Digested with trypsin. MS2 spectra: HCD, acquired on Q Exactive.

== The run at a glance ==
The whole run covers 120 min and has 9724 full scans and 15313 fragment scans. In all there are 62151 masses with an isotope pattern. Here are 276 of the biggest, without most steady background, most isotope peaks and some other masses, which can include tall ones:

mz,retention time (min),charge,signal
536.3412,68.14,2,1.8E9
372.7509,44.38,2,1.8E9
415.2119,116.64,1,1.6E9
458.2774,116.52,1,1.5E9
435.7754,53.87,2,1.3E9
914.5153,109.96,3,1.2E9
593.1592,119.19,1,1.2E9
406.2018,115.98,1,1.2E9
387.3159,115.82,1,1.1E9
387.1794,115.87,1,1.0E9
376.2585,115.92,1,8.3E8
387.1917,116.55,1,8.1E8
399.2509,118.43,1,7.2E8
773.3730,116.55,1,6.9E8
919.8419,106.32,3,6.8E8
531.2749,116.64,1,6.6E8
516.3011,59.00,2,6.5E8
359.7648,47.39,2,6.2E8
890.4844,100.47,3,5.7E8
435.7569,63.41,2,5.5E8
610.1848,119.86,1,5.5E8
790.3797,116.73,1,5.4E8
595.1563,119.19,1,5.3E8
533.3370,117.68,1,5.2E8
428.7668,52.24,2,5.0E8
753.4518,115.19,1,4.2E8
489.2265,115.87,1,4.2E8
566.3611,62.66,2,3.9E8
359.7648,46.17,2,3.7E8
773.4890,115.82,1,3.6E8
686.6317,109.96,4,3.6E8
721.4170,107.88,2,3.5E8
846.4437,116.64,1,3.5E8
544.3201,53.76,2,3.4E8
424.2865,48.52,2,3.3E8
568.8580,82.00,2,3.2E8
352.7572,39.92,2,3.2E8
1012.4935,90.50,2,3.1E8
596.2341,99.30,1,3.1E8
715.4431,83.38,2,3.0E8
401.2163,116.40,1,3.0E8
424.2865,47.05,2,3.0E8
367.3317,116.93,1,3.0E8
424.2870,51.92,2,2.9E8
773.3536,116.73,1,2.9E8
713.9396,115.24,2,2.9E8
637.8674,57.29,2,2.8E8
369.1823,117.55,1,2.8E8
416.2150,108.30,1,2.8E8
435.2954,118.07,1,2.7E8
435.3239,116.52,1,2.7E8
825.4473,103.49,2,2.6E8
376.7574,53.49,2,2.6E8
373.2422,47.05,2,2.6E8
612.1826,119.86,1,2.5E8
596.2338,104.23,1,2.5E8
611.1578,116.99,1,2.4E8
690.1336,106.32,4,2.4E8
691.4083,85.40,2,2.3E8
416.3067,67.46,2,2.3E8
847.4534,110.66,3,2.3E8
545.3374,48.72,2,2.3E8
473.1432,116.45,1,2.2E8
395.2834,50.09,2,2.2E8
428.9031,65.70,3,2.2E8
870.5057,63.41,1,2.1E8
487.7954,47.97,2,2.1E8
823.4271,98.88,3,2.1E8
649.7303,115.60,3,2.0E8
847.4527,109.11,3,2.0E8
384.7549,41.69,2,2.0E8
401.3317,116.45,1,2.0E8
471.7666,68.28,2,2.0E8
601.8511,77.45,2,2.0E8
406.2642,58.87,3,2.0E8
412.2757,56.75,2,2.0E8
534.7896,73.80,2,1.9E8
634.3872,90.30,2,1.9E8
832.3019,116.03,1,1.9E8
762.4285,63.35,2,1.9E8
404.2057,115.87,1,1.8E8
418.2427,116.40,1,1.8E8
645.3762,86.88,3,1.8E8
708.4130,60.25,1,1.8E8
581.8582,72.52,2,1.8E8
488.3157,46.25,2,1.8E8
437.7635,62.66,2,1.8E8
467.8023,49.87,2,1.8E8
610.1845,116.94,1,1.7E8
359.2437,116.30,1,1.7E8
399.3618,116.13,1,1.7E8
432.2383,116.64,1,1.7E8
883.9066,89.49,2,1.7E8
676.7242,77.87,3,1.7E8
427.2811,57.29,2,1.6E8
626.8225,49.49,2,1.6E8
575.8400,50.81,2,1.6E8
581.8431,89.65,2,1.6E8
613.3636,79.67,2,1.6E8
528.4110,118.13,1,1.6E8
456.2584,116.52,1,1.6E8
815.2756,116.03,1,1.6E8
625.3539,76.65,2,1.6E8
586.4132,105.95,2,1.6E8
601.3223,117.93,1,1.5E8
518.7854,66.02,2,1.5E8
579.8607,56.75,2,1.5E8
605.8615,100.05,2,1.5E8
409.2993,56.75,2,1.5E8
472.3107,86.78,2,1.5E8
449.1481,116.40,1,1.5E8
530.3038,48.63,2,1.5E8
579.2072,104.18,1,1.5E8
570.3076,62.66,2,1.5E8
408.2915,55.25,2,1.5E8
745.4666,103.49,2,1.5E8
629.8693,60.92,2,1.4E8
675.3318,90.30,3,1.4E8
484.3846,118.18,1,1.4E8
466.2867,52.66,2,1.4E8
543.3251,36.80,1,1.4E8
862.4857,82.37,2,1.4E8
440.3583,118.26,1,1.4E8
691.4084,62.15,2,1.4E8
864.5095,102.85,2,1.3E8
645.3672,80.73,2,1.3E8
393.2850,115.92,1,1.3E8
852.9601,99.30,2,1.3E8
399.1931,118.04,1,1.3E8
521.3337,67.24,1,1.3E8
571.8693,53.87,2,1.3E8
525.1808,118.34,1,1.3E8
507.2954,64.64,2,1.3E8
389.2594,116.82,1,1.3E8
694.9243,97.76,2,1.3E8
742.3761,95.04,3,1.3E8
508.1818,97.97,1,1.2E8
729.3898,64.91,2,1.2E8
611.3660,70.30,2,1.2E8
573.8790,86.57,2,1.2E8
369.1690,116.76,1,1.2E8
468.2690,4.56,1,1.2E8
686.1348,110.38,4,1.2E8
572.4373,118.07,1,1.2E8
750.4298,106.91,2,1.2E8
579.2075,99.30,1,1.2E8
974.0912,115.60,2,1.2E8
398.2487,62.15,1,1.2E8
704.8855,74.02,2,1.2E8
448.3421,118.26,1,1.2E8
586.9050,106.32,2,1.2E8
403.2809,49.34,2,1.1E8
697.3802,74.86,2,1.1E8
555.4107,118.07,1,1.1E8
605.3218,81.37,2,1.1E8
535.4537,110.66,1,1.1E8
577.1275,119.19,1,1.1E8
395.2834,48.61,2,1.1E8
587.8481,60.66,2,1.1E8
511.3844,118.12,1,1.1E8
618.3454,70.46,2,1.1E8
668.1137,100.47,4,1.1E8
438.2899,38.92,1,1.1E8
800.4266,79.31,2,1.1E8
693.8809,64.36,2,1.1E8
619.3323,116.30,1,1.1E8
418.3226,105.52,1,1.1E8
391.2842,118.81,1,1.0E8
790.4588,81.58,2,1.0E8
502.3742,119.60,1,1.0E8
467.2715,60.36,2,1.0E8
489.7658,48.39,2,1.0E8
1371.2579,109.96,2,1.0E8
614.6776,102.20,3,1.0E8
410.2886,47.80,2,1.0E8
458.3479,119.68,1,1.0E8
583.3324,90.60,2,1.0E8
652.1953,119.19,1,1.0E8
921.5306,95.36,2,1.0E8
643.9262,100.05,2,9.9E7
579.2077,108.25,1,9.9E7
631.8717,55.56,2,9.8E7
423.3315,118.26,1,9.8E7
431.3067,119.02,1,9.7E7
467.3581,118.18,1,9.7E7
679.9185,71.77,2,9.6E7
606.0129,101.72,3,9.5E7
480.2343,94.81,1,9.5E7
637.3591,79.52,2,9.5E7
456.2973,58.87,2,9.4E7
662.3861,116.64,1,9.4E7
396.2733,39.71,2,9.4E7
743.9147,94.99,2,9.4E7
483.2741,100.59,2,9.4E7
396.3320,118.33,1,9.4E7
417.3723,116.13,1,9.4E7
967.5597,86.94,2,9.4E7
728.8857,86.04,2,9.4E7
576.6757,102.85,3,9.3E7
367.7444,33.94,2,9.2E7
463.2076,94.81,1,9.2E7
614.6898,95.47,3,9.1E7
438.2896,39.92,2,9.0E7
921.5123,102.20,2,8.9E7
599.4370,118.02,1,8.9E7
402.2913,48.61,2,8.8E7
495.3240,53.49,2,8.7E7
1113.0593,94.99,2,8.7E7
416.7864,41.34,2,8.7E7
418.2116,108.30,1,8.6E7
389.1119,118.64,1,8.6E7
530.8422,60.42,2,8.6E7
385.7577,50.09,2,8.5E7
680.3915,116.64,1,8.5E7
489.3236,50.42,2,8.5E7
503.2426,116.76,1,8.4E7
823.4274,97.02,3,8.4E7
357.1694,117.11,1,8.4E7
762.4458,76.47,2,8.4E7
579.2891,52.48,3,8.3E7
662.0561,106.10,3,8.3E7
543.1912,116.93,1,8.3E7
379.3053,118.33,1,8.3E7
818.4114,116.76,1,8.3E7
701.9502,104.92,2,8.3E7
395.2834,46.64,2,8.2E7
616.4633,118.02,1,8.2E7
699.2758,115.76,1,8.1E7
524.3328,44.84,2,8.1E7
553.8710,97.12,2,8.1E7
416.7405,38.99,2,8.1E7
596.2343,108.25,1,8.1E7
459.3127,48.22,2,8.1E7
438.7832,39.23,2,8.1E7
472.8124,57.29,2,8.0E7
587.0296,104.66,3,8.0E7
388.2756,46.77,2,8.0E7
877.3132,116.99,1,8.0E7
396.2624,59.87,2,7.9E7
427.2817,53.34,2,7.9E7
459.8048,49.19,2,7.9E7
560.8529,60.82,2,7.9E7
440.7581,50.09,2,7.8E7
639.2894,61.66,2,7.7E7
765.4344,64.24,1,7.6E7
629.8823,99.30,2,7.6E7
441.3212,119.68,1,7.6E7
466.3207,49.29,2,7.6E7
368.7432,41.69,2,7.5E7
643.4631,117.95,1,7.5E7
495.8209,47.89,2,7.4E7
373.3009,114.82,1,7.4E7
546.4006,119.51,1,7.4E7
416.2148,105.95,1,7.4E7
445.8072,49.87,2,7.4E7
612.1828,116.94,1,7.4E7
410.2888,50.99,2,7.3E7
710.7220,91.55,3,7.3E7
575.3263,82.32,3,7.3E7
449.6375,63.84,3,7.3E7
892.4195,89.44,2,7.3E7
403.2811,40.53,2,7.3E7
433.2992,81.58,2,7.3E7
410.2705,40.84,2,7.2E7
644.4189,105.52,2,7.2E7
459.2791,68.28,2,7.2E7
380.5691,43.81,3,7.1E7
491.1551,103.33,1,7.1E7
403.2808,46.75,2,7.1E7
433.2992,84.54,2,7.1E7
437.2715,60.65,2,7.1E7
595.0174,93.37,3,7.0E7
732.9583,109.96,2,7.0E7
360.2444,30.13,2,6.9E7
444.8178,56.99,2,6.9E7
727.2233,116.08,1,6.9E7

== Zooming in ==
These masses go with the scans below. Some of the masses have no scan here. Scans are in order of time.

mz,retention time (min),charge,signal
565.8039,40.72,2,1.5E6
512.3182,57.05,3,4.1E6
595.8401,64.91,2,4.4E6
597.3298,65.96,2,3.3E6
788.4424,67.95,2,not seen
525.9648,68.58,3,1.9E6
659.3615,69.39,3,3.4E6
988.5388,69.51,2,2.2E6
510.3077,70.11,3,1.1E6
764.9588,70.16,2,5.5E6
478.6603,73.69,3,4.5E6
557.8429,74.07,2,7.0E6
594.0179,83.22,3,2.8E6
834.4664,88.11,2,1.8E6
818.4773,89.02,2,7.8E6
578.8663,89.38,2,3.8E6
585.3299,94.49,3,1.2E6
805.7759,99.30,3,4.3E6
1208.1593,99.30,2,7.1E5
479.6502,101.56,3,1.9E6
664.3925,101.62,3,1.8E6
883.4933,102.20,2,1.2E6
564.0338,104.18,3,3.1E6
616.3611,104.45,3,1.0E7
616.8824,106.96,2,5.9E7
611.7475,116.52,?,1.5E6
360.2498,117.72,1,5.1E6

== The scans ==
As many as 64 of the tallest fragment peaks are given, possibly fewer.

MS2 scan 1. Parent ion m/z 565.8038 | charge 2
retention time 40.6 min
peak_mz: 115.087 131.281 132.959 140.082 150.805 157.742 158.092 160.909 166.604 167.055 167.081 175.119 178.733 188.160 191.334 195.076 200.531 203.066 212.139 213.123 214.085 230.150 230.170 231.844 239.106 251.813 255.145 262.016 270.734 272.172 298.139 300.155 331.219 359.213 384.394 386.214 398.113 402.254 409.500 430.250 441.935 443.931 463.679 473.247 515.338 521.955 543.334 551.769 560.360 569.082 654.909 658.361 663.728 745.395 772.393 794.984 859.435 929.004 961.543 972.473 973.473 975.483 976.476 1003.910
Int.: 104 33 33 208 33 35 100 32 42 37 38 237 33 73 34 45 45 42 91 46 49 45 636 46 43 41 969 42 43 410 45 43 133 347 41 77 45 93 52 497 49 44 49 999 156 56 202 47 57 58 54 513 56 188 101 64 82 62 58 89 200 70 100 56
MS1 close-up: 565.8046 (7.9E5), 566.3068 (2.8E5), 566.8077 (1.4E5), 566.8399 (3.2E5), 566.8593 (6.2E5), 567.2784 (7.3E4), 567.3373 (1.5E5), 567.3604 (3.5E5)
Candidate sequences:
  [TMT6plex]-EALDSNPR | very high
Explained peaks: 175.119 = y1; 272.172 = y2; 386.214 = y3; 473.247 = y4; 772.393 = y7; 359.213 = b1; 430.250 = b2; 543.334 = b3; 658.361 = b4; 745.395 = b5; 859.435 = b6; 158.092 = y1-NH3; 255.145 = y2-NH3; 331.219 = a1; 402.254 = a2; 515.338 = a3; 203.066 = internal DS; 300.155 = internal ALD; 230.170 = whole tag

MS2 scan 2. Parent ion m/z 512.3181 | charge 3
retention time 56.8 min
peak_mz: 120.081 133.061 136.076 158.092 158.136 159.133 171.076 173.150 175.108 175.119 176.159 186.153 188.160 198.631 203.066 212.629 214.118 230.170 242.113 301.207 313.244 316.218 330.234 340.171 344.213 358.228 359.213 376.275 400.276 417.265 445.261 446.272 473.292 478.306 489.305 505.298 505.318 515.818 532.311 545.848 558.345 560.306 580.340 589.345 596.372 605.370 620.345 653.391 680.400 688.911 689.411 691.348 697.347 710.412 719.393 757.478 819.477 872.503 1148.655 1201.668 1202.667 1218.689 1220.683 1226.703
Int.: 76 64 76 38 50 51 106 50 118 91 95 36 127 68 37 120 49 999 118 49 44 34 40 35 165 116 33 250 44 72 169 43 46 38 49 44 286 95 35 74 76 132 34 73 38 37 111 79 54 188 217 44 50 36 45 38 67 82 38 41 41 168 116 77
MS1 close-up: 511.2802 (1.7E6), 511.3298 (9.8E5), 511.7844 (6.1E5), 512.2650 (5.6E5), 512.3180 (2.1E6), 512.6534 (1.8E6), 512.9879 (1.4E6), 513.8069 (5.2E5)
Candidate sequences:
  [TMT6plex]-NTIK[TMT6plex]DEK[TMT6plex] | high
Explained peaks: 376.275 = y1; 505.318 = y2; 620.345 = y3; 489.305 = y4 2+; 545.848 = y5 2+; 596.372 = y6 2+; 344.213 = b1; 445.261 = b2; 558.345 = b3; 515.818 = b5 2+; 580.340 = b6 2+; 316.218 = a1; 417.265 = a2; 230.170 = whole tag

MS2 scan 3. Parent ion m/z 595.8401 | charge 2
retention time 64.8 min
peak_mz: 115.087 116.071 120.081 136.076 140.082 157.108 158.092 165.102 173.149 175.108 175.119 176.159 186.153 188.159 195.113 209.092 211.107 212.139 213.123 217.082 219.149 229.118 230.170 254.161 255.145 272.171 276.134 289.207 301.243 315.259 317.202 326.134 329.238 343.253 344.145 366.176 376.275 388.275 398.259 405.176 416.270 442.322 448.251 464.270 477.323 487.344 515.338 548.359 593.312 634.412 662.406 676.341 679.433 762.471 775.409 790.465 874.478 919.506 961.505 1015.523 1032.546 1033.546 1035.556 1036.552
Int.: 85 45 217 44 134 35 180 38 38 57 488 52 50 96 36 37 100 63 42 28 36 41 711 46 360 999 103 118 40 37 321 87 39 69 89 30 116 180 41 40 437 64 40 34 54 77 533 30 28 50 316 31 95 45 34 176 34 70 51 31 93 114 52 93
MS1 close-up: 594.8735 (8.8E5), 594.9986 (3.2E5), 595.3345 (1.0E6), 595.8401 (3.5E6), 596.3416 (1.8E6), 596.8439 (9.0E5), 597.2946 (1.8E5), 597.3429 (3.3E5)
Candidate sequences:
  [TMT6plex]-SVVFQEPR | very high
Explained peaks: 175.119 = y1; 272.171 = y2; 676.341 = y5; 775.409 = y6; 874.478 = y7; 317.202 = b1; 416.270 = b2; 515.338 = b3; 662.406 = b4; 790.465 = b5; 919.506 = b6; 157.108 = y1-H2O; 158.092 = y1-NH3; 254.161 = y2-H2O; 255.145 = y2-NH3; 398.259 = b2-H2O; 289.207 = a1; 388.275 = a2; 487.344 = a3; 634.412 = a4; 762.471 = a5; 276.134 = internal FQ; 405.176 = internal FQE; 120.081 = immonium F; 230.170 = whole tag

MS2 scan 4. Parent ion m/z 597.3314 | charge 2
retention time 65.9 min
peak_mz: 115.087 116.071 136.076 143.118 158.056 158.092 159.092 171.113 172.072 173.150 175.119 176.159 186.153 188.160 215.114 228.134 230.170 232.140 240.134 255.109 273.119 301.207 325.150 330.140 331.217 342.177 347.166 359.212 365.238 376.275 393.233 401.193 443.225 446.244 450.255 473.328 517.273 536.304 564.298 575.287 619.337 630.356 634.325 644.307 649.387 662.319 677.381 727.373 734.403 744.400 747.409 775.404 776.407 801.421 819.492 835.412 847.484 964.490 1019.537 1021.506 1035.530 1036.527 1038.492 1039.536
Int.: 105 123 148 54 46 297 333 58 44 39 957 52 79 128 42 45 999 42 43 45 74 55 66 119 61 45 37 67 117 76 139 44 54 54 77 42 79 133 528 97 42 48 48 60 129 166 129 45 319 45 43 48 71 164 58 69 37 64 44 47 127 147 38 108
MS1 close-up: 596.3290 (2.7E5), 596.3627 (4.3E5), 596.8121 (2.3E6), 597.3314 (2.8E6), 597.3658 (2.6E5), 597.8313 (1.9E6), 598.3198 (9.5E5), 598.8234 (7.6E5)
Candidate sequences:
  [TMT6plex]-YGNLGLGDR | high
Explained peaks: 175.119 = y1; 347.166 = y3; 517.273 = y5; 630.356 = y6; 744.400 = y7; 801.421 = y8; 393.233 = b1; 450.255 = b2; 564.298 = b3; 677.381 = b4; 734.403 = b5; 847.484 = b6; 1019.537 = b8; 158.092 = y1-NH3; 273.119 = y2-NH3; 330.140 = y3-NH3; 443.225 = y4-NH3; 727.373 = y7-NH3; 365.238 = a1; 536.304 = a3; 649.387 = a4; 819.492 = a6; 143.118 = internal LG-CO; 171.113 = internal LG; 172.072 = internal GN; 228.134 = internal NL; 342.177 = internal GNLG; 136.076 = immonium Y; 230.170 = whole tag

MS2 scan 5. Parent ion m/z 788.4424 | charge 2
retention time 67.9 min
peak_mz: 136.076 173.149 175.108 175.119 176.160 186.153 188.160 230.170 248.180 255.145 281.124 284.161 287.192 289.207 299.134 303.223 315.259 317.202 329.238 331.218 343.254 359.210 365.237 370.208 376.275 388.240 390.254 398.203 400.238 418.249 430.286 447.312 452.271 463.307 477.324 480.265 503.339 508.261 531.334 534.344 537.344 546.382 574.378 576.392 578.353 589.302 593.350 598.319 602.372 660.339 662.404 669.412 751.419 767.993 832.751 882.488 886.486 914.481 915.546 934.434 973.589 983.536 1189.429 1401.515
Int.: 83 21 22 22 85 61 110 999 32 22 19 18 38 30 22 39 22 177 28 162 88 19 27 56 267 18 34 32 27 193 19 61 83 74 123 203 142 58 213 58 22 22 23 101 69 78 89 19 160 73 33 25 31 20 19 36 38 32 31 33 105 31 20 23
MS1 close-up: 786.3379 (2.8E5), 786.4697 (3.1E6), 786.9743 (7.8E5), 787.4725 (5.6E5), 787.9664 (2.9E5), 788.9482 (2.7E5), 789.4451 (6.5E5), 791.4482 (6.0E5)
Candidate sequences:
  [TMT6plex]-SYITGYQASK[TMT6plex] | very high
Explained peaks: 376.275 = y1; 463.307 = y2; 534.344 = y3; 662.404 = y4; 882.488 = y6; 983.536 = y7; 317.202 = b1; 480.265 = b2; 593.350 = b3; 751.419 = b5; 914.481 = b6; 289.207 = a1; 452.271 = a2; 886.486 = a6; 136.076 = immonium Y; 230.170 = whole tag

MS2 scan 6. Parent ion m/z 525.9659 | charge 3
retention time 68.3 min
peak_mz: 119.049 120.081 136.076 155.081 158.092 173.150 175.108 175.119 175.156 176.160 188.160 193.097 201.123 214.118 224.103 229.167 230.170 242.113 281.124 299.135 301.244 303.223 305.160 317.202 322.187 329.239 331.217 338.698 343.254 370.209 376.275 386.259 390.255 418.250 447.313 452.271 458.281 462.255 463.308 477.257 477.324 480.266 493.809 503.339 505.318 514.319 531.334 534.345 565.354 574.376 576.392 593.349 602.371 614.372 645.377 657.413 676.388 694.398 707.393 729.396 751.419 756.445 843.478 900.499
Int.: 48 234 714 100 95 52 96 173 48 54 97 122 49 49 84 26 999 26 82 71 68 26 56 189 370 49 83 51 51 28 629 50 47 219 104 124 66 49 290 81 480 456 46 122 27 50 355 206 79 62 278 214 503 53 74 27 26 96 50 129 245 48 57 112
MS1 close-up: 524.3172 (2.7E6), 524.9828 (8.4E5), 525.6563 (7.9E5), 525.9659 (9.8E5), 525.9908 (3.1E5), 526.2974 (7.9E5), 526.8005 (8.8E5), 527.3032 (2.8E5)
The same neutral mass as scan 5, at another charge and at about the same time. The peaks in common include that scan's b1, b2, b3, b5, y1, y2 and y3.
Candidate sequences:
  [TMT6plex]-SYITGYQASK[TMT6plex] | very high
Explained peaks: 376.275 = y1; 463.308 = y2; 534.345 = y3; 317.202 = b1; 480.266 = b2; 593.349 = b3; 694.398 = b4; 751.419 = b5; 645.377 = y4-NH3; 462.255 = b2-H2O; 676.388 = b4-H2O; 452.271 = a2; 565.354 = a3; 136.076 = immonium Y; 230.170 = whole tag

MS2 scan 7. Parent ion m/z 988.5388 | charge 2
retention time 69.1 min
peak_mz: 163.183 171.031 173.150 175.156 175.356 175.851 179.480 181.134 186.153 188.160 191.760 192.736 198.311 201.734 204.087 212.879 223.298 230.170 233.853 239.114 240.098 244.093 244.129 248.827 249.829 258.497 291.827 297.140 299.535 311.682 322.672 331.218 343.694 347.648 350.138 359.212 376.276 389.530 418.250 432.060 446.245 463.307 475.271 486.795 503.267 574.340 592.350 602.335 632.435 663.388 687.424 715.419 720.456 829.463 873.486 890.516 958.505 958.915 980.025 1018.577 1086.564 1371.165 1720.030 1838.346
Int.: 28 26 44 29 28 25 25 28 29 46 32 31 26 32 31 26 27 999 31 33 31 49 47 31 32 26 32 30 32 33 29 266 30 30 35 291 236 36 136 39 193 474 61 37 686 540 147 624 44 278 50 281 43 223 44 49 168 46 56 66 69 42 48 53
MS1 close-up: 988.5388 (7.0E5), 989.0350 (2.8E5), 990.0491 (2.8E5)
Candidate sequences:
  [TMT6plex]-ESGVINEQNIAESK[TMT6plex] | moderate
  [TMT6plex]-ESGVINEQNLAESK[TMT6plex] | very low
These differ only by I and L, which have the same mass.
Explained peaks, taking the likeliest candidate: 376.276 = y1; 463.307 = y2; 592.350 = y3; 663.388 = y4; 890.516 = y6; 1018.577 = y7; 359.212 = b1; 446.245 = b2; 503.267 = b3; 602.335 = b4; 715.419 = b5; 829.463 = b6; 958.505 = b7; 1086.564 = b8; 574.340 = y3-H2O; 873.486 = y6-NH3; 331.218 = a1; 418.250 = a2; 475.271 = a3; 687.424 = a5; 980.025 = p-NH3 2+; 244.093 = internal NE; 244.129 = internal SGV; 230.170 = whole tag

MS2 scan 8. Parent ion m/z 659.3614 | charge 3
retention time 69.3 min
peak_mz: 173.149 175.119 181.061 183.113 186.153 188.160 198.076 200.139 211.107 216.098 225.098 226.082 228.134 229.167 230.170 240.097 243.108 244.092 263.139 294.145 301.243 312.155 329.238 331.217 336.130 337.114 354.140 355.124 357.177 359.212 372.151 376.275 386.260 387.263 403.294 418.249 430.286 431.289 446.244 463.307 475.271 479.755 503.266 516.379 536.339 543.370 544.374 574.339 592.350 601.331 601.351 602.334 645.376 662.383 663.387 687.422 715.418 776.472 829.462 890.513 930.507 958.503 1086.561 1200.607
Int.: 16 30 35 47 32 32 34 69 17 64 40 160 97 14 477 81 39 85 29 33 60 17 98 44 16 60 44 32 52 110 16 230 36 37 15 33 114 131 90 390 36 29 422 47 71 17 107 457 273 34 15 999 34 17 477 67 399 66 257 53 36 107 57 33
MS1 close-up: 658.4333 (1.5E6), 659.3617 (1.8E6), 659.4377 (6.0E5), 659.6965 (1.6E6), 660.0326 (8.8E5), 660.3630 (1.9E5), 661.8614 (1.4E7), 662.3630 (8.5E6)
Candidate sequences:
  [TMT6plex]-ESGVINEQNIAESK[TMT6plex] | moderate
  [TMT6plex]-ESGVINEQNLAESK[TMT6plex] | very low
These differ only by I and L, which have the same mass.
Explained peaks, taking the likeliest candidate: 376.275 = y1; 463.307 = y2; 592.350 = y3; 663.387 = y4; 776.472 = y5; 890.513 = y6; 359.212 = b1; 446.244 = b2; 503.266 = b3; 602.334 = b4; 715.418 = b5; 829.462 = b6; 958.503 = b7; 1086.561 = b8; 1200.607 = b9; 574.339 = y3-H2O; 645.376 = y4-H2O; 331.217 = a1; 418.249 = a2; 475.271 = a3; 687.422 = a5; 930.507 = a7; 200.139 = internal IN-CO; 216.098 = internal NE-CO; 226.082 = internal NE-H2O; 228.134 = internal IN; 243.108 = internal QN; 244.092 = internal NE; 354.140 = internal NEQ-H2O; 357.177 = internal INE; 372.151 = internal NEQ; 230.170 = whole tag

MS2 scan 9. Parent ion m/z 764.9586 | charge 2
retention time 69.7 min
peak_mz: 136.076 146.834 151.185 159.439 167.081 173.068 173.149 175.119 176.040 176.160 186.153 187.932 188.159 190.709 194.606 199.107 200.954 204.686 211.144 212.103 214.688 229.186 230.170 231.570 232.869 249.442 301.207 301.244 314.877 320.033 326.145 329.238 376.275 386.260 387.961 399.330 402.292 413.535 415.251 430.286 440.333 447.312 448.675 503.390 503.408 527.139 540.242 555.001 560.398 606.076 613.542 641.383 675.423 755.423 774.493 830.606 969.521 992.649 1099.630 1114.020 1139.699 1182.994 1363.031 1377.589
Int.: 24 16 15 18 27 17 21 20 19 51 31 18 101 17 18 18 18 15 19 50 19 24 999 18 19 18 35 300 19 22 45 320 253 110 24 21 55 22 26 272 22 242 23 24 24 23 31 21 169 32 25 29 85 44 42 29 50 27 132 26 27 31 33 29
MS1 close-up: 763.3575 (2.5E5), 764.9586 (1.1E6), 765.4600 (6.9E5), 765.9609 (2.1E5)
Candidate sequences:
  [TMT6plex]-VTPNNVDIAK[TMT6plex] | very high
Explained peaks: 376.275 = y1; 447.312 = y2; 560.398 = y3; 675.423 = y4; 774.493 = y5; 1099.630 = y8; 329.238 = b1; 430.286 = b2; 641.383 = b4; 755.423 = b5; 969.521 = b7; 301.244 = a1; 402.292 = a2; 199.107 = internal TP; 212.103 = internal PN; 326.145 = internal PNN; 540.242 = internal PNNVD; 230.170 = whole tag

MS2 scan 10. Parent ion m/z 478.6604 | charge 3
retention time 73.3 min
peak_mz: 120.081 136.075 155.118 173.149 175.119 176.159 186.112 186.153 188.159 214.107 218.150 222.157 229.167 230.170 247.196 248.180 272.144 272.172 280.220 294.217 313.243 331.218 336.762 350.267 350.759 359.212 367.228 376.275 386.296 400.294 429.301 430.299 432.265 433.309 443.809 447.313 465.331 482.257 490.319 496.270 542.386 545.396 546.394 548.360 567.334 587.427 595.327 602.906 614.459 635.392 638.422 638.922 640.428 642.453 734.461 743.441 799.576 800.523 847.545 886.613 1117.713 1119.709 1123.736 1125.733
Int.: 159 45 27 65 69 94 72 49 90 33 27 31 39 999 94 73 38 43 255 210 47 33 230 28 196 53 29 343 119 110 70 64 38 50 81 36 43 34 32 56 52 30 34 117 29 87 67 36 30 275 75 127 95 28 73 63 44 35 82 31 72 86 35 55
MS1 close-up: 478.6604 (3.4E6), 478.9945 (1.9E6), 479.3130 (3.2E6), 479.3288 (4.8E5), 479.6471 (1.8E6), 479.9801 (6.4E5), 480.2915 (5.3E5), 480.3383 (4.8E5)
Candidate sequences:
  [TMT6plex]-K[TMT6plex]LVSATK[TMT6plex] | high
Explained peaks: 376.275 = y1; 548.360 = y3; 635.392 = y4; 734.461 = y5; 847.545 = y6; 587.427 = b1; 294.217 = b1 2+; 350.759 = b2 2+; 799.576 = b3; 400.294 = b3 2+; 886.613 = b4; 443.809 = b4 2+; 230.170 = whole tag

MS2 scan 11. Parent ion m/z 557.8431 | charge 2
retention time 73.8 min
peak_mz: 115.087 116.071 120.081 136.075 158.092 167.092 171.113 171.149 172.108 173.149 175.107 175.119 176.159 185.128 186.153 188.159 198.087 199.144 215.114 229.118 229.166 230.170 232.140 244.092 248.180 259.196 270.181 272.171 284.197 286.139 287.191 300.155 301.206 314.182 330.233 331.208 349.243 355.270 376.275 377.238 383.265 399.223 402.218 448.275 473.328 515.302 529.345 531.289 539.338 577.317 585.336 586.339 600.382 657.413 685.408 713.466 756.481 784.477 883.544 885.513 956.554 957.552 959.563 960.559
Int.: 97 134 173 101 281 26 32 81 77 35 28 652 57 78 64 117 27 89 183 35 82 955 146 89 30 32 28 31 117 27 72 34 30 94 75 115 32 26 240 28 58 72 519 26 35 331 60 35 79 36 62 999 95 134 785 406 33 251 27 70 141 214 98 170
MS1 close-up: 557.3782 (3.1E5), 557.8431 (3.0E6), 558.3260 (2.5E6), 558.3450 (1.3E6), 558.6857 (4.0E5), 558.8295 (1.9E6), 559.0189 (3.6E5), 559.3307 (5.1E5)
Candidate sequences:
  [TMT6plex]-GDLAVVVGR | very high
Explained peaks: 175.119 = y1; 232.140 = y2; 331.208 = y3; 529.345 = y5; 600.382 = y6; 713.466 = y7; 287.191 = b1; 402.218 = b2; 515.302 = b3; 586.339 = b4; 685.408 = b5; 784.477 = b6; 883.544 = b7; 158.092 = y1-NH3; 215.114 = y2-NH3; 314.182 = y3-NH3; 259.196 = a1; 657.413 = a5; 756.481 = a6; 171.113 = internal AV; 171.149 = internal VV-CO; 185.128 = internal LA; 199.144 = internal VV; 229.118 = internal DL; 270.181 = internal AVV; 284.197 = internal LAV; 300.155 = internal DLA; 383.265 = internal LAVV; 399.223 = internal DLAV; 230.170 = whole tag

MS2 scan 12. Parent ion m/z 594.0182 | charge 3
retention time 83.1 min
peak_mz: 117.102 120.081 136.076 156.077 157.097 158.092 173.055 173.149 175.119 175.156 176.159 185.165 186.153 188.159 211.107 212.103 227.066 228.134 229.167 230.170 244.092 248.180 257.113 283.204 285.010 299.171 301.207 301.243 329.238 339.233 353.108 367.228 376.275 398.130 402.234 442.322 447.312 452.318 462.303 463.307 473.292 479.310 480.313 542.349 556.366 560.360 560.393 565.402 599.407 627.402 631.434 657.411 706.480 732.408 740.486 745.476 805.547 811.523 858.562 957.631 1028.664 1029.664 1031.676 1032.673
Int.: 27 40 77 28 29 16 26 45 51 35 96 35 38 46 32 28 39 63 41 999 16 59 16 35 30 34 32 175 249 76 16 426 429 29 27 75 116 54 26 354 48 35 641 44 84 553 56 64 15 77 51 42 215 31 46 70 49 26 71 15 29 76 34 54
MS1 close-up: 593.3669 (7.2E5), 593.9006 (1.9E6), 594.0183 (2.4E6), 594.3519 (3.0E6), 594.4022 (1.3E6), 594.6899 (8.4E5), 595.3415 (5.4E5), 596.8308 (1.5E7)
Candidate sequences:
  [TMT6plex]-HLIIVQDGDPSK[TMT6plex] | very high
Explained peaks: 376.275 = y1; 463.307 = y2; 560.360 = y3; 732.408 = y5; 367.228 = b1; 480.313 = b2; 706.480 = b4; 805.547 = b5; 542.349 = y3-H2O; 462.303 = b2-H2O; 339.233 = a1; 452.318 = a2; 565.402 = a3; 173.055 = internal DG; 228.134 = internal VQ; 244.092 = internal QD; 230.170 = whole tag

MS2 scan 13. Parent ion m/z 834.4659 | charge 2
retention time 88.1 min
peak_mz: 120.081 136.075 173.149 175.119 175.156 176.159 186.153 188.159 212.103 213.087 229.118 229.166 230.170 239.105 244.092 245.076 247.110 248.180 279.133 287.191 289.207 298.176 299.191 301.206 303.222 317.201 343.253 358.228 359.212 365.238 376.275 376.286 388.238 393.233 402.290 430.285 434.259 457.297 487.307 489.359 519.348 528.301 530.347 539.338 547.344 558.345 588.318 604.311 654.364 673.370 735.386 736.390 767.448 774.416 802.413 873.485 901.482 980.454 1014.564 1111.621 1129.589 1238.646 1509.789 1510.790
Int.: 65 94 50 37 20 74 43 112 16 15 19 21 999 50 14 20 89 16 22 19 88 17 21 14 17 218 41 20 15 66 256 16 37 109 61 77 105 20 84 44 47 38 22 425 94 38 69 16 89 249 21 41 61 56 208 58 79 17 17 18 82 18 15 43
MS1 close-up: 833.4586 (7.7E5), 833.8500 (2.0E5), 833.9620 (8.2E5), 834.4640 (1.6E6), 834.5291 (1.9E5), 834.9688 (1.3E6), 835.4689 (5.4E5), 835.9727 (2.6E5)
Candidate sequences:
  [TMT6plex]-SLGADEVLDYK[TMT6plex] | very high
Explained peaks: 376.275 = y1; 539.338 = y2; 654.364 = y3; 767.448 = y4; 1238.646 = y9; 317.201 = b1; 430.285 = b2; 487.307 = b3; 558.345 = b4; 673.370 = b5; 802.413 = b6; 901.482 = b7; 1014.564 = b8; 1129.589 = b9; 289.207 = a1; 402.290 = a2; 530.347 = a4; 774.416 = a6; 873.485 = a7; 229.118 = internal EV; 244.092 = internal GAD; 245.076 = internal DE; 136.075 = immonium Y; 230.170 = whole tag

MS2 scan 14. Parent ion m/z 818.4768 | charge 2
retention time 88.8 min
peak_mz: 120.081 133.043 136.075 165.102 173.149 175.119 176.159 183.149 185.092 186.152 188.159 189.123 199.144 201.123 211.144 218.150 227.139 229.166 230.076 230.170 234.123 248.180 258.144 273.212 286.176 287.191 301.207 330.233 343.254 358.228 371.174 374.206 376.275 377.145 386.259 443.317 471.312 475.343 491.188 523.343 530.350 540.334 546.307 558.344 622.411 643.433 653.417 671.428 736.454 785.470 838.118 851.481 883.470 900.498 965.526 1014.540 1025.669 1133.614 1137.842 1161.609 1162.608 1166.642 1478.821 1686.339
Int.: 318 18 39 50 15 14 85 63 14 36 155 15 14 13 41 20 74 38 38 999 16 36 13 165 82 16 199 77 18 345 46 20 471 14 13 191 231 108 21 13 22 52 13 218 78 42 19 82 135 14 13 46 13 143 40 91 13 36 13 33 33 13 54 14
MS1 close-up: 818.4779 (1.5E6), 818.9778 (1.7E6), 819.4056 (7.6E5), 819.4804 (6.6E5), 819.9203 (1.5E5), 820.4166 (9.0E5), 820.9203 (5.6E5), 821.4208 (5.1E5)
Candidate sequences:
  [TMT6plex]-AGISLNDNFVK[TMT6plex] | very high
Explained peaks: 376.275 = y1; 475.343 = y2; 622.411 = y3; 736.454 = y4; 851.481 = y5; 965.526 = y6; 301.207 = b1; 358.228 = b2; 471.312 = b3; 558.344 = b4; 671.428 = b5; 785.470 = b6; 900.498 = b7; 1014.540 = b8; 1161.609 = b9; 540.334 = b4-H2O; 653.417 = b5-H2O; 883.470 = b7-NH3; 273.212 = a1; 330.233 = a2; 443.317 = a3; 530.350 = a4; 643.433 = a5; 1133.614 = a9; 201.123 = internal IS; 230.076 = internal ND; 258.144 = internal GIS; 377.145 = internal DNF; 491.188 = internal NDNF; 120.081 = immonium F; 230.170 = whole tag; 1162.608 = b9 iso1

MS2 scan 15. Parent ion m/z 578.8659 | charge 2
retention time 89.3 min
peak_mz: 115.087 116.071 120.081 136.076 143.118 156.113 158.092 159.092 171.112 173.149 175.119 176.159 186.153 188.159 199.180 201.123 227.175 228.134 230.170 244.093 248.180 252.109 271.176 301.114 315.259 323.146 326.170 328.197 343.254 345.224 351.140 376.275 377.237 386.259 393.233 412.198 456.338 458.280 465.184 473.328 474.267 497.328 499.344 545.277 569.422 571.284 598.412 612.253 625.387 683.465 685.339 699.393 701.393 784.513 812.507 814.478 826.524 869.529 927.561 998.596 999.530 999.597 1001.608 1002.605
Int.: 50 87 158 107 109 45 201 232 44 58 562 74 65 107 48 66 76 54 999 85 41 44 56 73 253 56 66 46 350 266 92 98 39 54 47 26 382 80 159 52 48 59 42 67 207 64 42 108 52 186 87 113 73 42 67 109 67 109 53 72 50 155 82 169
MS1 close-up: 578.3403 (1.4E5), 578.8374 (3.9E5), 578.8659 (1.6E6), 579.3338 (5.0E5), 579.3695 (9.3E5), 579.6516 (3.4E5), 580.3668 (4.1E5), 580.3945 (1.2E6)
Candidate sequences:
  [TMT6plex]-ILLNEGIR | very high
Explained peaks: 175.119 = y1; 345.224 = y3; 474.267 = y4; 701.393 = y6; 814.478 = y7; 343.254 = b1; 456.338 = b2; 569.422 = b3; 683.465 = b4; 812.507 = b5; 869.529 = b6; 158.092 = y1-NH3; 271.176 = y2-NH3; 328.197 = y3-NH3; 571.284 = y5-NH3; 315.259 = a1; 784.513 = a5; 301.114 = internal NEG; 230.170 = whole tag

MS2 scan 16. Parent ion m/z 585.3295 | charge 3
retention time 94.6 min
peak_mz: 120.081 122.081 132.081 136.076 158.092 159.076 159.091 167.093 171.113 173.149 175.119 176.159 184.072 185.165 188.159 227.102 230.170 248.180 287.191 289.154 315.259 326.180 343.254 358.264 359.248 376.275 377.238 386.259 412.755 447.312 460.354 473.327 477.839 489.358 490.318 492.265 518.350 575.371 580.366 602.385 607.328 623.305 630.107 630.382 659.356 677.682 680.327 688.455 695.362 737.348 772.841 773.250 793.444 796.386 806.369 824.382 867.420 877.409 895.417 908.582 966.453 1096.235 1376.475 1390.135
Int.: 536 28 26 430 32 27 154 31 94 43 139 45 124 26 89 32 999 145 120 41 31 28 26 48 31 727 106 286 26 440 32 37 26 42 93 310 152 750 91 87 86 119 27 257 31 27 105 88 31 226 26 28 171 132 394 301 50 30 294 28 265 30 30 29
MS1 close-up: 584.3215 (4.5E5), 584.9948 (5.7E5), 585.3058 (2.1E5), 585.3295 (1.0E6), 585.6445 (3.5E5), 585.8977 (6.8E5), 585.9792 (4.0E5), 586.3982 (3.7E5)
Candidate sequences:
  [TMT6plex]-FDMGGSAAVLGAAK[TMT6plex] as its M+1 isotope | very high
Explained peaks: 376.275 = y1; 447.312 = y2; 518.350 = y3; 575.371 = y4; 688.455 = y5; 377.238 = b1; 492.265 = b2; 623.305 = b3; 680.327 = b4; 737.348 = b5; 824.382 = b6; 895.417 = b7; 966.453 = b8; 358.264 = y1-H2O; 359.248 = y1-NH3; 806.369 = b6-H2O; 877.409 = b7-H2O; 796.386 = a6; 867.420 = a7; 159.076 = internal SA; 171.113 = internal AV; 120.081 = immonium F; 230.170 = whole tag

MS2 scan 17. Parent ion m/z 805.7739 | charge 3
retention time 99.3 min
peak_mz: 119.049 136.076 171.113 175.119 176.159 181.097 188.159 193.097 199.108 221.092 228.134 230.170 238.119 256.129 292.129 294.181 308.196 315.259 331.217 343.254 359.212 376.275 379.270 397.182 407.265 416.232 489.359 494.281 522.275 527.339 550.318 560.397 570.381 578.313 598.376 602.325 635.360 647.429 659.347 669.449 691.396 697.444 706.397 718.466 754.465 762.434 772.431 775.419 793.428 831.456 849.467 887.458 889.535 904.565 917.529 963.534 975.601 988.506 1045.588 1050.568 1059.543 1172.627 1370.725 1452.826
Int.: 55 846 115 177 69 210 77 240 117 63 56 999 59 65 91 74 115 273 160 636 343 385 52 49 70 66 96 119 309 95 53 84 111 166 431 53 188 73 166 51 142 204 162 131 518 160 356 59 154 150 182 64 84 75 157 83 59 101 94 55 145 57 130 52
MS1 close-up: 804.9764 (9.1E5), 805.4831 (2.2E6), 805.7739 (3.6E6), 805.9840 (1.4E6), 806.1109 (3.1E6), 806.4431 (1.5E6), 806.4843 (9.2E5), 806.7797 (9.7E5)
Candidate sequences:
  [TMT6plex]-IPSAVGYQPTLASDLGALQER | very high
Explained peaks: 175.119 = y1; 988.506 = y9; 1059.543 = y10; 1172.627 = y11; 1370.725 = y13; 343.254 = b1; 527.339 = b3; 598.376 = b4; 697.444 = b5; 754.465 = b6; 917.529 = b7; 1045.588 = b8; 315.259 = a1; 570.381 = a4; 669.449 = a5; 889.535 = a7; 228.134 = internal AVG; 238.119 = internal PSA-H2O; 256.129 = internal PSA; 136.076 = immonium Y; 230.170 = whole tag

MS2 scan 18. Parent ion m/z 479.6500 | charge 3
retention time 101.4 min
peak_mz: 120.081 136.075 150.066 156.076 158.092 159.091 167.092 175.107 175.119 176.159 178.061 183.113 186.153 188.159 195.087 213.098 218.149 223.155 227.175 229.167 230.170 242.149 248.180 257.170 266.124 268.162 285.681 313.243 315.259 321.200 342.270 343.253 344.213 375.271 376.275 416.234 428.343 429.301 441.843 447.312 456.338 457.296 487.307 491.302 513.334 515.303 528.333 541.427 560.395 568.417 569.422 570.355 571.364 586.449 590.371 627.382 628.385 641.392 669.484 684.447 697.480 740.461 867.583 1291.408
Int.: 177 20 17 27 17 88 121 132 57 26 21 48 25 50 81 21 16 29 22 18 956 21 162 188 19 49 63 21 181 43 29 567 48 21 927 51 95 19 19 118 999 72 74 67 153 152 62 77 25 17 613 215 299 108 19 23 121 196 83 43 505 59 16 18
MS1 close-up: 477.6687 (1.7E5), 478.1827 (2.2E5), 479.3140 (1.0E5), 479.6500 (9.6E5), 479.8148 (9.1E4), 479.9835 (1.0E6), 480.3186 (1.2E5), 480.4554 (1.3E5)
Candidate sequences:
  [TMT6plex]-LLLQVAGHK[TMT6plex] | very high
Explained peaks: 376.275 = y1; 513.334 = y2; 257.170 = y2 2+; 570.355 = y3; 285.681 = y3 2+; 641.392 = y4; 321.200 = y4 2+; 740.461 = y5; 491.302 = y7 2+; 343.253 = b1; 456.338 = b2; 569.422 = b3; 697.480 = b4; 867.583 = b6; 315.259 = a1; 428.343 = a2; 541.427 = a3; 669.484 = a4; 167.092 = internal GH-CO; 195.087 = internal GH; 227.175 = internal LL; 242.149 = internal LQ; 266.124 = internal AGH; 230.170 = whole tag

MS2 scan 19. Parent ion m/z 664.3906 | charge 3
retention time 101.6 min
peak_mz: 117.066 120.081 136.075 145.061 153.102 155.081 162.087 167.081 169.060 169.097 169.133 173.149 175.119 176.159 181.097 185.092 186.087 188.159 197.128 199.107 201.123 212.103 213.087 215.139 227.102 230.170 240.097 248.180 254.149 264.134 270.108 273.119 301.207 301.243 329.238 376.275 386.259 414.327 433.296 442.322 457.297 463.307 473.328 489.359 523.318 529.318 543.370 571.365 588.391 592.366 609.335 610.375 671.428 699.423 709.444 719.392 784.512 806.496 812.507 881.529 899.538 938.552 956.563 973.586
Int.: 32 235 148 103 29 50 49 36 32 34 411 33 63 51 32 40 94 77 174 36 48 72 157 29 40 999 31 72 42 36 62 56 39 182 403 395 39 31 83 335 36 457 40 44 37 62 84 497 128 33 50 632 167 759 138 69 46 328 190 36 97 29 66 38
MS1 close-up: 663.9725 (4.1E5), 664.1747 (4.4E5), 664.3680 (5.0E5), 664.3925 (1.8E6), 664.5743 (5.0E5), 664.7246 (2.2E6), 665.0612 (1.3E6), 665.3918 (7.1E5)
Candidate sequences:
  [TMT6plex]-VLEQLSGQTPVFSK[TMT6plex] | very high
Explained peaks: 376.275 = y1; 463.307 = y2; 610.375 = y3; 709.444 = y4; 806.496 = y5; 329.238 = b1; 442.322 = b2; 571.365 = b3; 699.423 = b4; 812.507 = b5; 899.538 = b6; 956.563 = b7; 592.366 = y3-H2O; 881.529 = b6-H2O; 938.552 = b7-H2O; 301.243 = a1; 414.327 = a2; 543.370 = a3; 671.428 = a4; 784.512 = a5; 117.066 = internal SG-CO; 145.061 = internal SG; 169.133 = internal PV-CO; 181.097 = internal TP-H2O; 186.087 = internal GQ; 197.128 = internal PV; 199.107 = internal TP; 201.123 = internal LS; 273.119 = internal SGQ; 120.081 = immonium F; 230.170 = whole tag

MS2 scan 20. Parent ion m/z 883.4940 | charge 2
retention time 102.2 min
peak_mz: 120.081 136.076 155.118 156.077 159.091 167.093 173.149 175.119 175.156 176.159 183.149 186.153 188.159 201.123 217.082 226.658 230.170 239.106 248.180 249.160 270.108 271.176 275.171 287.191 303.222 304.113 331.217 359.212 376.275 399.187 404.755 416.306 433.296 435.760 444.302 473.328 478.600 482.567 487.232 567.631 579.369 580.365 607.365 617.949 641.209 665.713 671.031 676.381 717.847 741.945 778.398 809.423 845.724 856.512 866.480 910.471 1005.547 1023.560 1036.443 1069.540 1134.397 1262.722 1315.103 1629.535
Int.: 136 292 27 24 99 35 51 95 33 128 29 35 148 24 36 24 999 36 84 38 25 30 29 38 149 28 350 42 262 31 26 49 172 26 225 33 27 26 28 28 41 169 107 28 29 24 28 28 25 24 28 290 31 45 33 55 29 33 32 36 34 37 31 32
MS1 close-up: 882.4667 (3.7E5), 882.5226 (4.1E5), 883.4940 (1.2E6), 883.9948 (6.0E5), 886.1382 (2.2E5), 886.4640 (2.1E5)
Candidate sequences:
  [TMT6plex]-TLYSDTLYFGK[TMT6plex] | very high
Explained peaks: 376.275 = y1; 433.296 = y2; 580.365 = y3; 856.512 = y5; 331.217 = b1; 444.302 = b2; 607.365 = b3; 809.423 = b5; 910.471 = b6; 1023.560 = b7; 676.381 = b4-H2O; 1005.547 = b7-H2O; 303.222 = a1; 416.306 = a2; 579.369 = a3; 217.082 = internal DT; 304.113 = internal SDT; 120.081 = immonium F; 136.076 = immonium Y; 230.170 = whole tag

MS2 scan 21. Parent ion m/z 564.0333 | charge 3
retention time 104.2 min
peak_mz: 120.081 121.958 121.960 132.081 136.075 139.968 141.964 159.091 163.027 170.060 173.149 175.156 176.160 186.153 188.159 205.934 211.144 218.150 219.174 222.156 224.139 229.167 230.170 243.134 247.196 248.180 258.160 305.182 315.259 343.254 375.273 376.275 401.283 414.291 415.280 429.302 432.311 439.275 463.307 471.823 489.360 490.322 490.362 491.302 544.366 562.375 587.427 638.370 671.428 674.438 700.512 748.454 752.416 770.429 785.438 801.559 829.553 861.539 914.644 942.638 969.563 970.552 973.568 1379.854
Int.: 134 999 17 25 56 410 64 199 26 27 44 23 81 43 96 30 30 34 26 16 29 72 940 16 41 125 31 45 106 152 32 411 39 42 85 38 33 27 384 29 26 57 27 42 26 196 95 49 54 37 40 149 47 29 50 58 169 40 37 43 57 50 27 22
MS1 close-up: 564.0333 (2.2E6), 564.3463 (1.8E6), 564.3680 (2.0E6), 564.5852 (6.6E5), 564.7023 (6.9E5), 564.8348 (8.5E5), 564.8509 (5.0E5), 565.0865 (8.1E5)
Candidate sequences:
  [TMT6plex]-K[TMT6plex]IEIWVSK[TMT6plex] | very high
Explained peaks: 376.275 = y1; 463.307 = y2; 562.375 = y3; 748.454 = y4; 861.539 = y5; 587.427 = b1; 700.512 = b2; 829.553 = b3; 415.280 = b3 2+; 942.638 = b4; 471.823 = b4 2+; 544.366 = y3-H2O; 801.559 = a3; 914.644 = a4; 159.091 = immonium W; 230.170 = whole tag

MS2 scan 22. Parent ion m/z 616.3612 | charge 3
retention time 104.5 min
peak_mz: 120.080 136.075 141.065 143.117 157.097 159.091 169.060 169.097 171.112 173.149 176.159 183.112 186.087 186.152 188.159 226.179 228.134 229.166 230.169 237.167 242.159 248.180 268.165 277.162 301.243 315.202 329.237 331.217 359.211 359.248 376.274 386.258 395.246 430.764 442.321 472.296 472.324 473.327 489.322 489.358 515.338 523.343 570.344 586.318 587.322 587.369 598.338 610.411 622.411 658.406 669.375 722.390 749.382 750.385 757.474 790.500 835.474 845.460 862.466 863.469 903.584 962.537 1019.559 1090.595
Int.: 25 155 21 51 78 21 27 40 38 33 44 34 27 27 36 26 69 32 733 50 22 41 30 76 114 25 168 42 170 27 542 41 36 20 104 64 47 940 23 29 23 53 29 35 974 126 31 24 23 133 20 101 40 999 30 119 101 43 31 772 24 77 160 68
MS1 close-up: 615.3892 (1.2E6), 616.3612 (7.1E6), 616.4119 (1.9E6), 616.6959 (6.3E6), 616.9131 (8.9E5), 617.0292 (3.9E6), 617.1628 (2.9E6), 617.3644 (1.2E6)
Candidate sequences:
  [TMT6plex]-ELDYLVGAVANPK[TMT6plex] | very high
Explained peaks: 376.274 = y1; 473.327 = y2; 237.167 = y2 2+; 587.369 = y3; 658.406 = y4; 757.474 = y5; 359.211 = b1; 472.296 = b2; 587.322 = b3; 750.385 = b4; 863.469 = b5; 962.537 = b6; 1019.559 = b7; 1090.595 = b8; 359.248 = y1-NH3; 570.344 = y3-NH3; 845.460 = b5-H2O; 331.217 = a1; 722.390 = a4; 835.474 = a5; 143.117 = internal AV-CO; 157.097 = internal VG; 171.112 = internal AV; 186.087 = internal AN; 228.134 = internal VGA; 136.075 = immonium Y; 230.169 = whole tag

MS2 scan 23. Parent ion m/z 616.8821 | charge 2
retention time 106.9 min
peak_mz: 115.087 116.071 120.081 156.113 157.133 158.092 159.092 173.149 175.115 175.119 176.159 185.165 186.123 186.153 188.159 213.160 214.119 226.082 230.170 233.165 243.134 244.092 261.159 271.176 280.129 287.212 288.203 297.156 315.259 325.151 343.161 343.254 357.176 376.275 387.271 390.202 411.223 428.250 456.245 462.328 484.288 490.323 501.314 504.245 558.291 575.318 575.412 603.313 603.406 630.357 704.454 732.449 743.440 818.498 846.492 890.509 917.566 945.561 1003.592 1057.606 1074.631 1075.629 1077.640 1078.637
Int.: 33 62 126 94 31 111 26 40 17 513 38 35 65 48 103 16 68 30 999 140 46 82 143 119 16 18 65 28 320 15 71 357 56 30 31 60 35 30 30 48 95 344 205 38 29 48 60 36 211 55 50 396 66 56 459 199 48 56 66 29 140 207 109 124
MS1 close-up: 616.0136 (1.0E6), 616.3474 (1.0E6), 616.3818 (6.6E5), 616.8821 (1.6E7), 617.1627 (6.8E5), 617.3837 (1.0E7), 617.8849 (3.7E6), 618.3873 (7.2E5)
Candidate sequences:
  [TMT6plex]-IFLENVIR | very high
Explained peaks: 175.119 = y1; 288.203 = y2; 387.271 = y3; 501.314 = y4; 630.357 = y5; 743.440 = y6; 890.509 = y7; 343.254 = b1; 490.323 = b2; 603.406 = b3; 732.449 = b4; 846.492 = b5; 945.561 = b6; 158.092 = y1-NH3; 271.176 = y2-NH3; 484.288 = y4-NH3; 315.259 = a1; 462.328 = a2; 575.412 = a3; 704.454 = a4; 818.498 = a5; 917.566 = a6; 185.165 = internal VI-CO; 186.123 = internal NV-CO; 213.160 = internal VI; 214.119 = internal NV; 226.082 = internal EN-H2O; 233.165 = internal FL-CO; 243.134 = internal LE; 244.092 = internal EN; 261.159 = internal FL; 325.151 = internal ENV-H2O; 343.161 = internal ENV; 357.176 = internal LEN; 390.202 = internal FLE; 456.245 = internal LENV; 504.245 = internal FLEN; 120.081 = immonium F; 230.170 = whole tag

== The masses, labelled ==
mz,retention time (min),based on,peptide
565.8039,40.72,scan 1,[TMT6plex]-EALDSNPR
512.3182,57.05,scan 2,[TMT6plex]-NTIK[TMT6plex]DEK[TMT6plex]
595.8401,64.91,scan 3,[TMT6plex]-SVVFQEPR
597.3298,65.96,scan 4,[TMT6plex]-YGNLGLGDR
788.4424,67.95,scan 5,[TMT6plex]-SYITGYQASK[TMT6plex]
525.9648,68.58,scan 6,[TMT6plex]-SYITGYQASK[TMT6plex]
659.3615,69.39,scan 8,[TMT6plex]-ESGVINEQNIAESK[TMT6plex] (I or L uncertain)
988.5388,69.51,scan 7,[TMT6plex]-ESGVINEQNIAESK[TMT6plex] (I or L uncertain)
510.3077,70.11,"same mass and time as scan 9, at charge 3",[TMT6plex]-VTPNNVDIAK[TMT6plex]
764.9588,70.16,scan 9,[TMT6plex]-VTPNNVDIAK[TMT6plex]
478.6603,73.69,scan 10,[TMT6plex]-K[TMT6plex]LVSATK[TMT6plex]
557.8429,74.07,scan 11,[TMT6plex]-GDLAVVVGR
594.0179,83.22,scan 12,[TMT6plex]-HLIIVQDGDPSK[TMT6plex]
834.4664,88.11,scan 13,[TMT6plex]-SLGADEVLDYK[TMT6plex]
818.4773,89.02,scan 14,[TMT6plex]-AGISLNDNFVK[TMT6plex]
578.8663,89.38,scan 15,[TMT6plex]-ILLNEGIR
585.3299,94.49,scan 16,[TMT6plex]-FDMGGSAAVLGAAK[TMT6plex] as its M+1 isotope
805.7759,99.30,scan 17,[TMT6plex]-IPSAVGYQPTLASDLGALQER
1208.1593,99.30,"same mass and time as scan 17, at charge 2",[TMT6plex]-IPSAVGYQPTLASDLGALQER
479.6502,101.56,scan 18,[TMT6plex]-LLLQVAGHK[TMT6plex]
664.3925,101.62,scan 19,[TMT6plex]-VLEQLSGQTPVFSK[TMT6plex]
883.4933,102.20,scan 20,[TMT6plex]-TLYSDTLYFGK[TMT6plex]
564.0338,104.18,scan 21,[TMT6plex]-K[TMT6plex]IEIWVSK[TMT6plex]
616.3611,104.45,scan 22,[TMT6plex]-ELDYLVGAVANPK[TMT6plex]
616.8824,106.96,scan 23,[TMT6plex]-IFLENVIR
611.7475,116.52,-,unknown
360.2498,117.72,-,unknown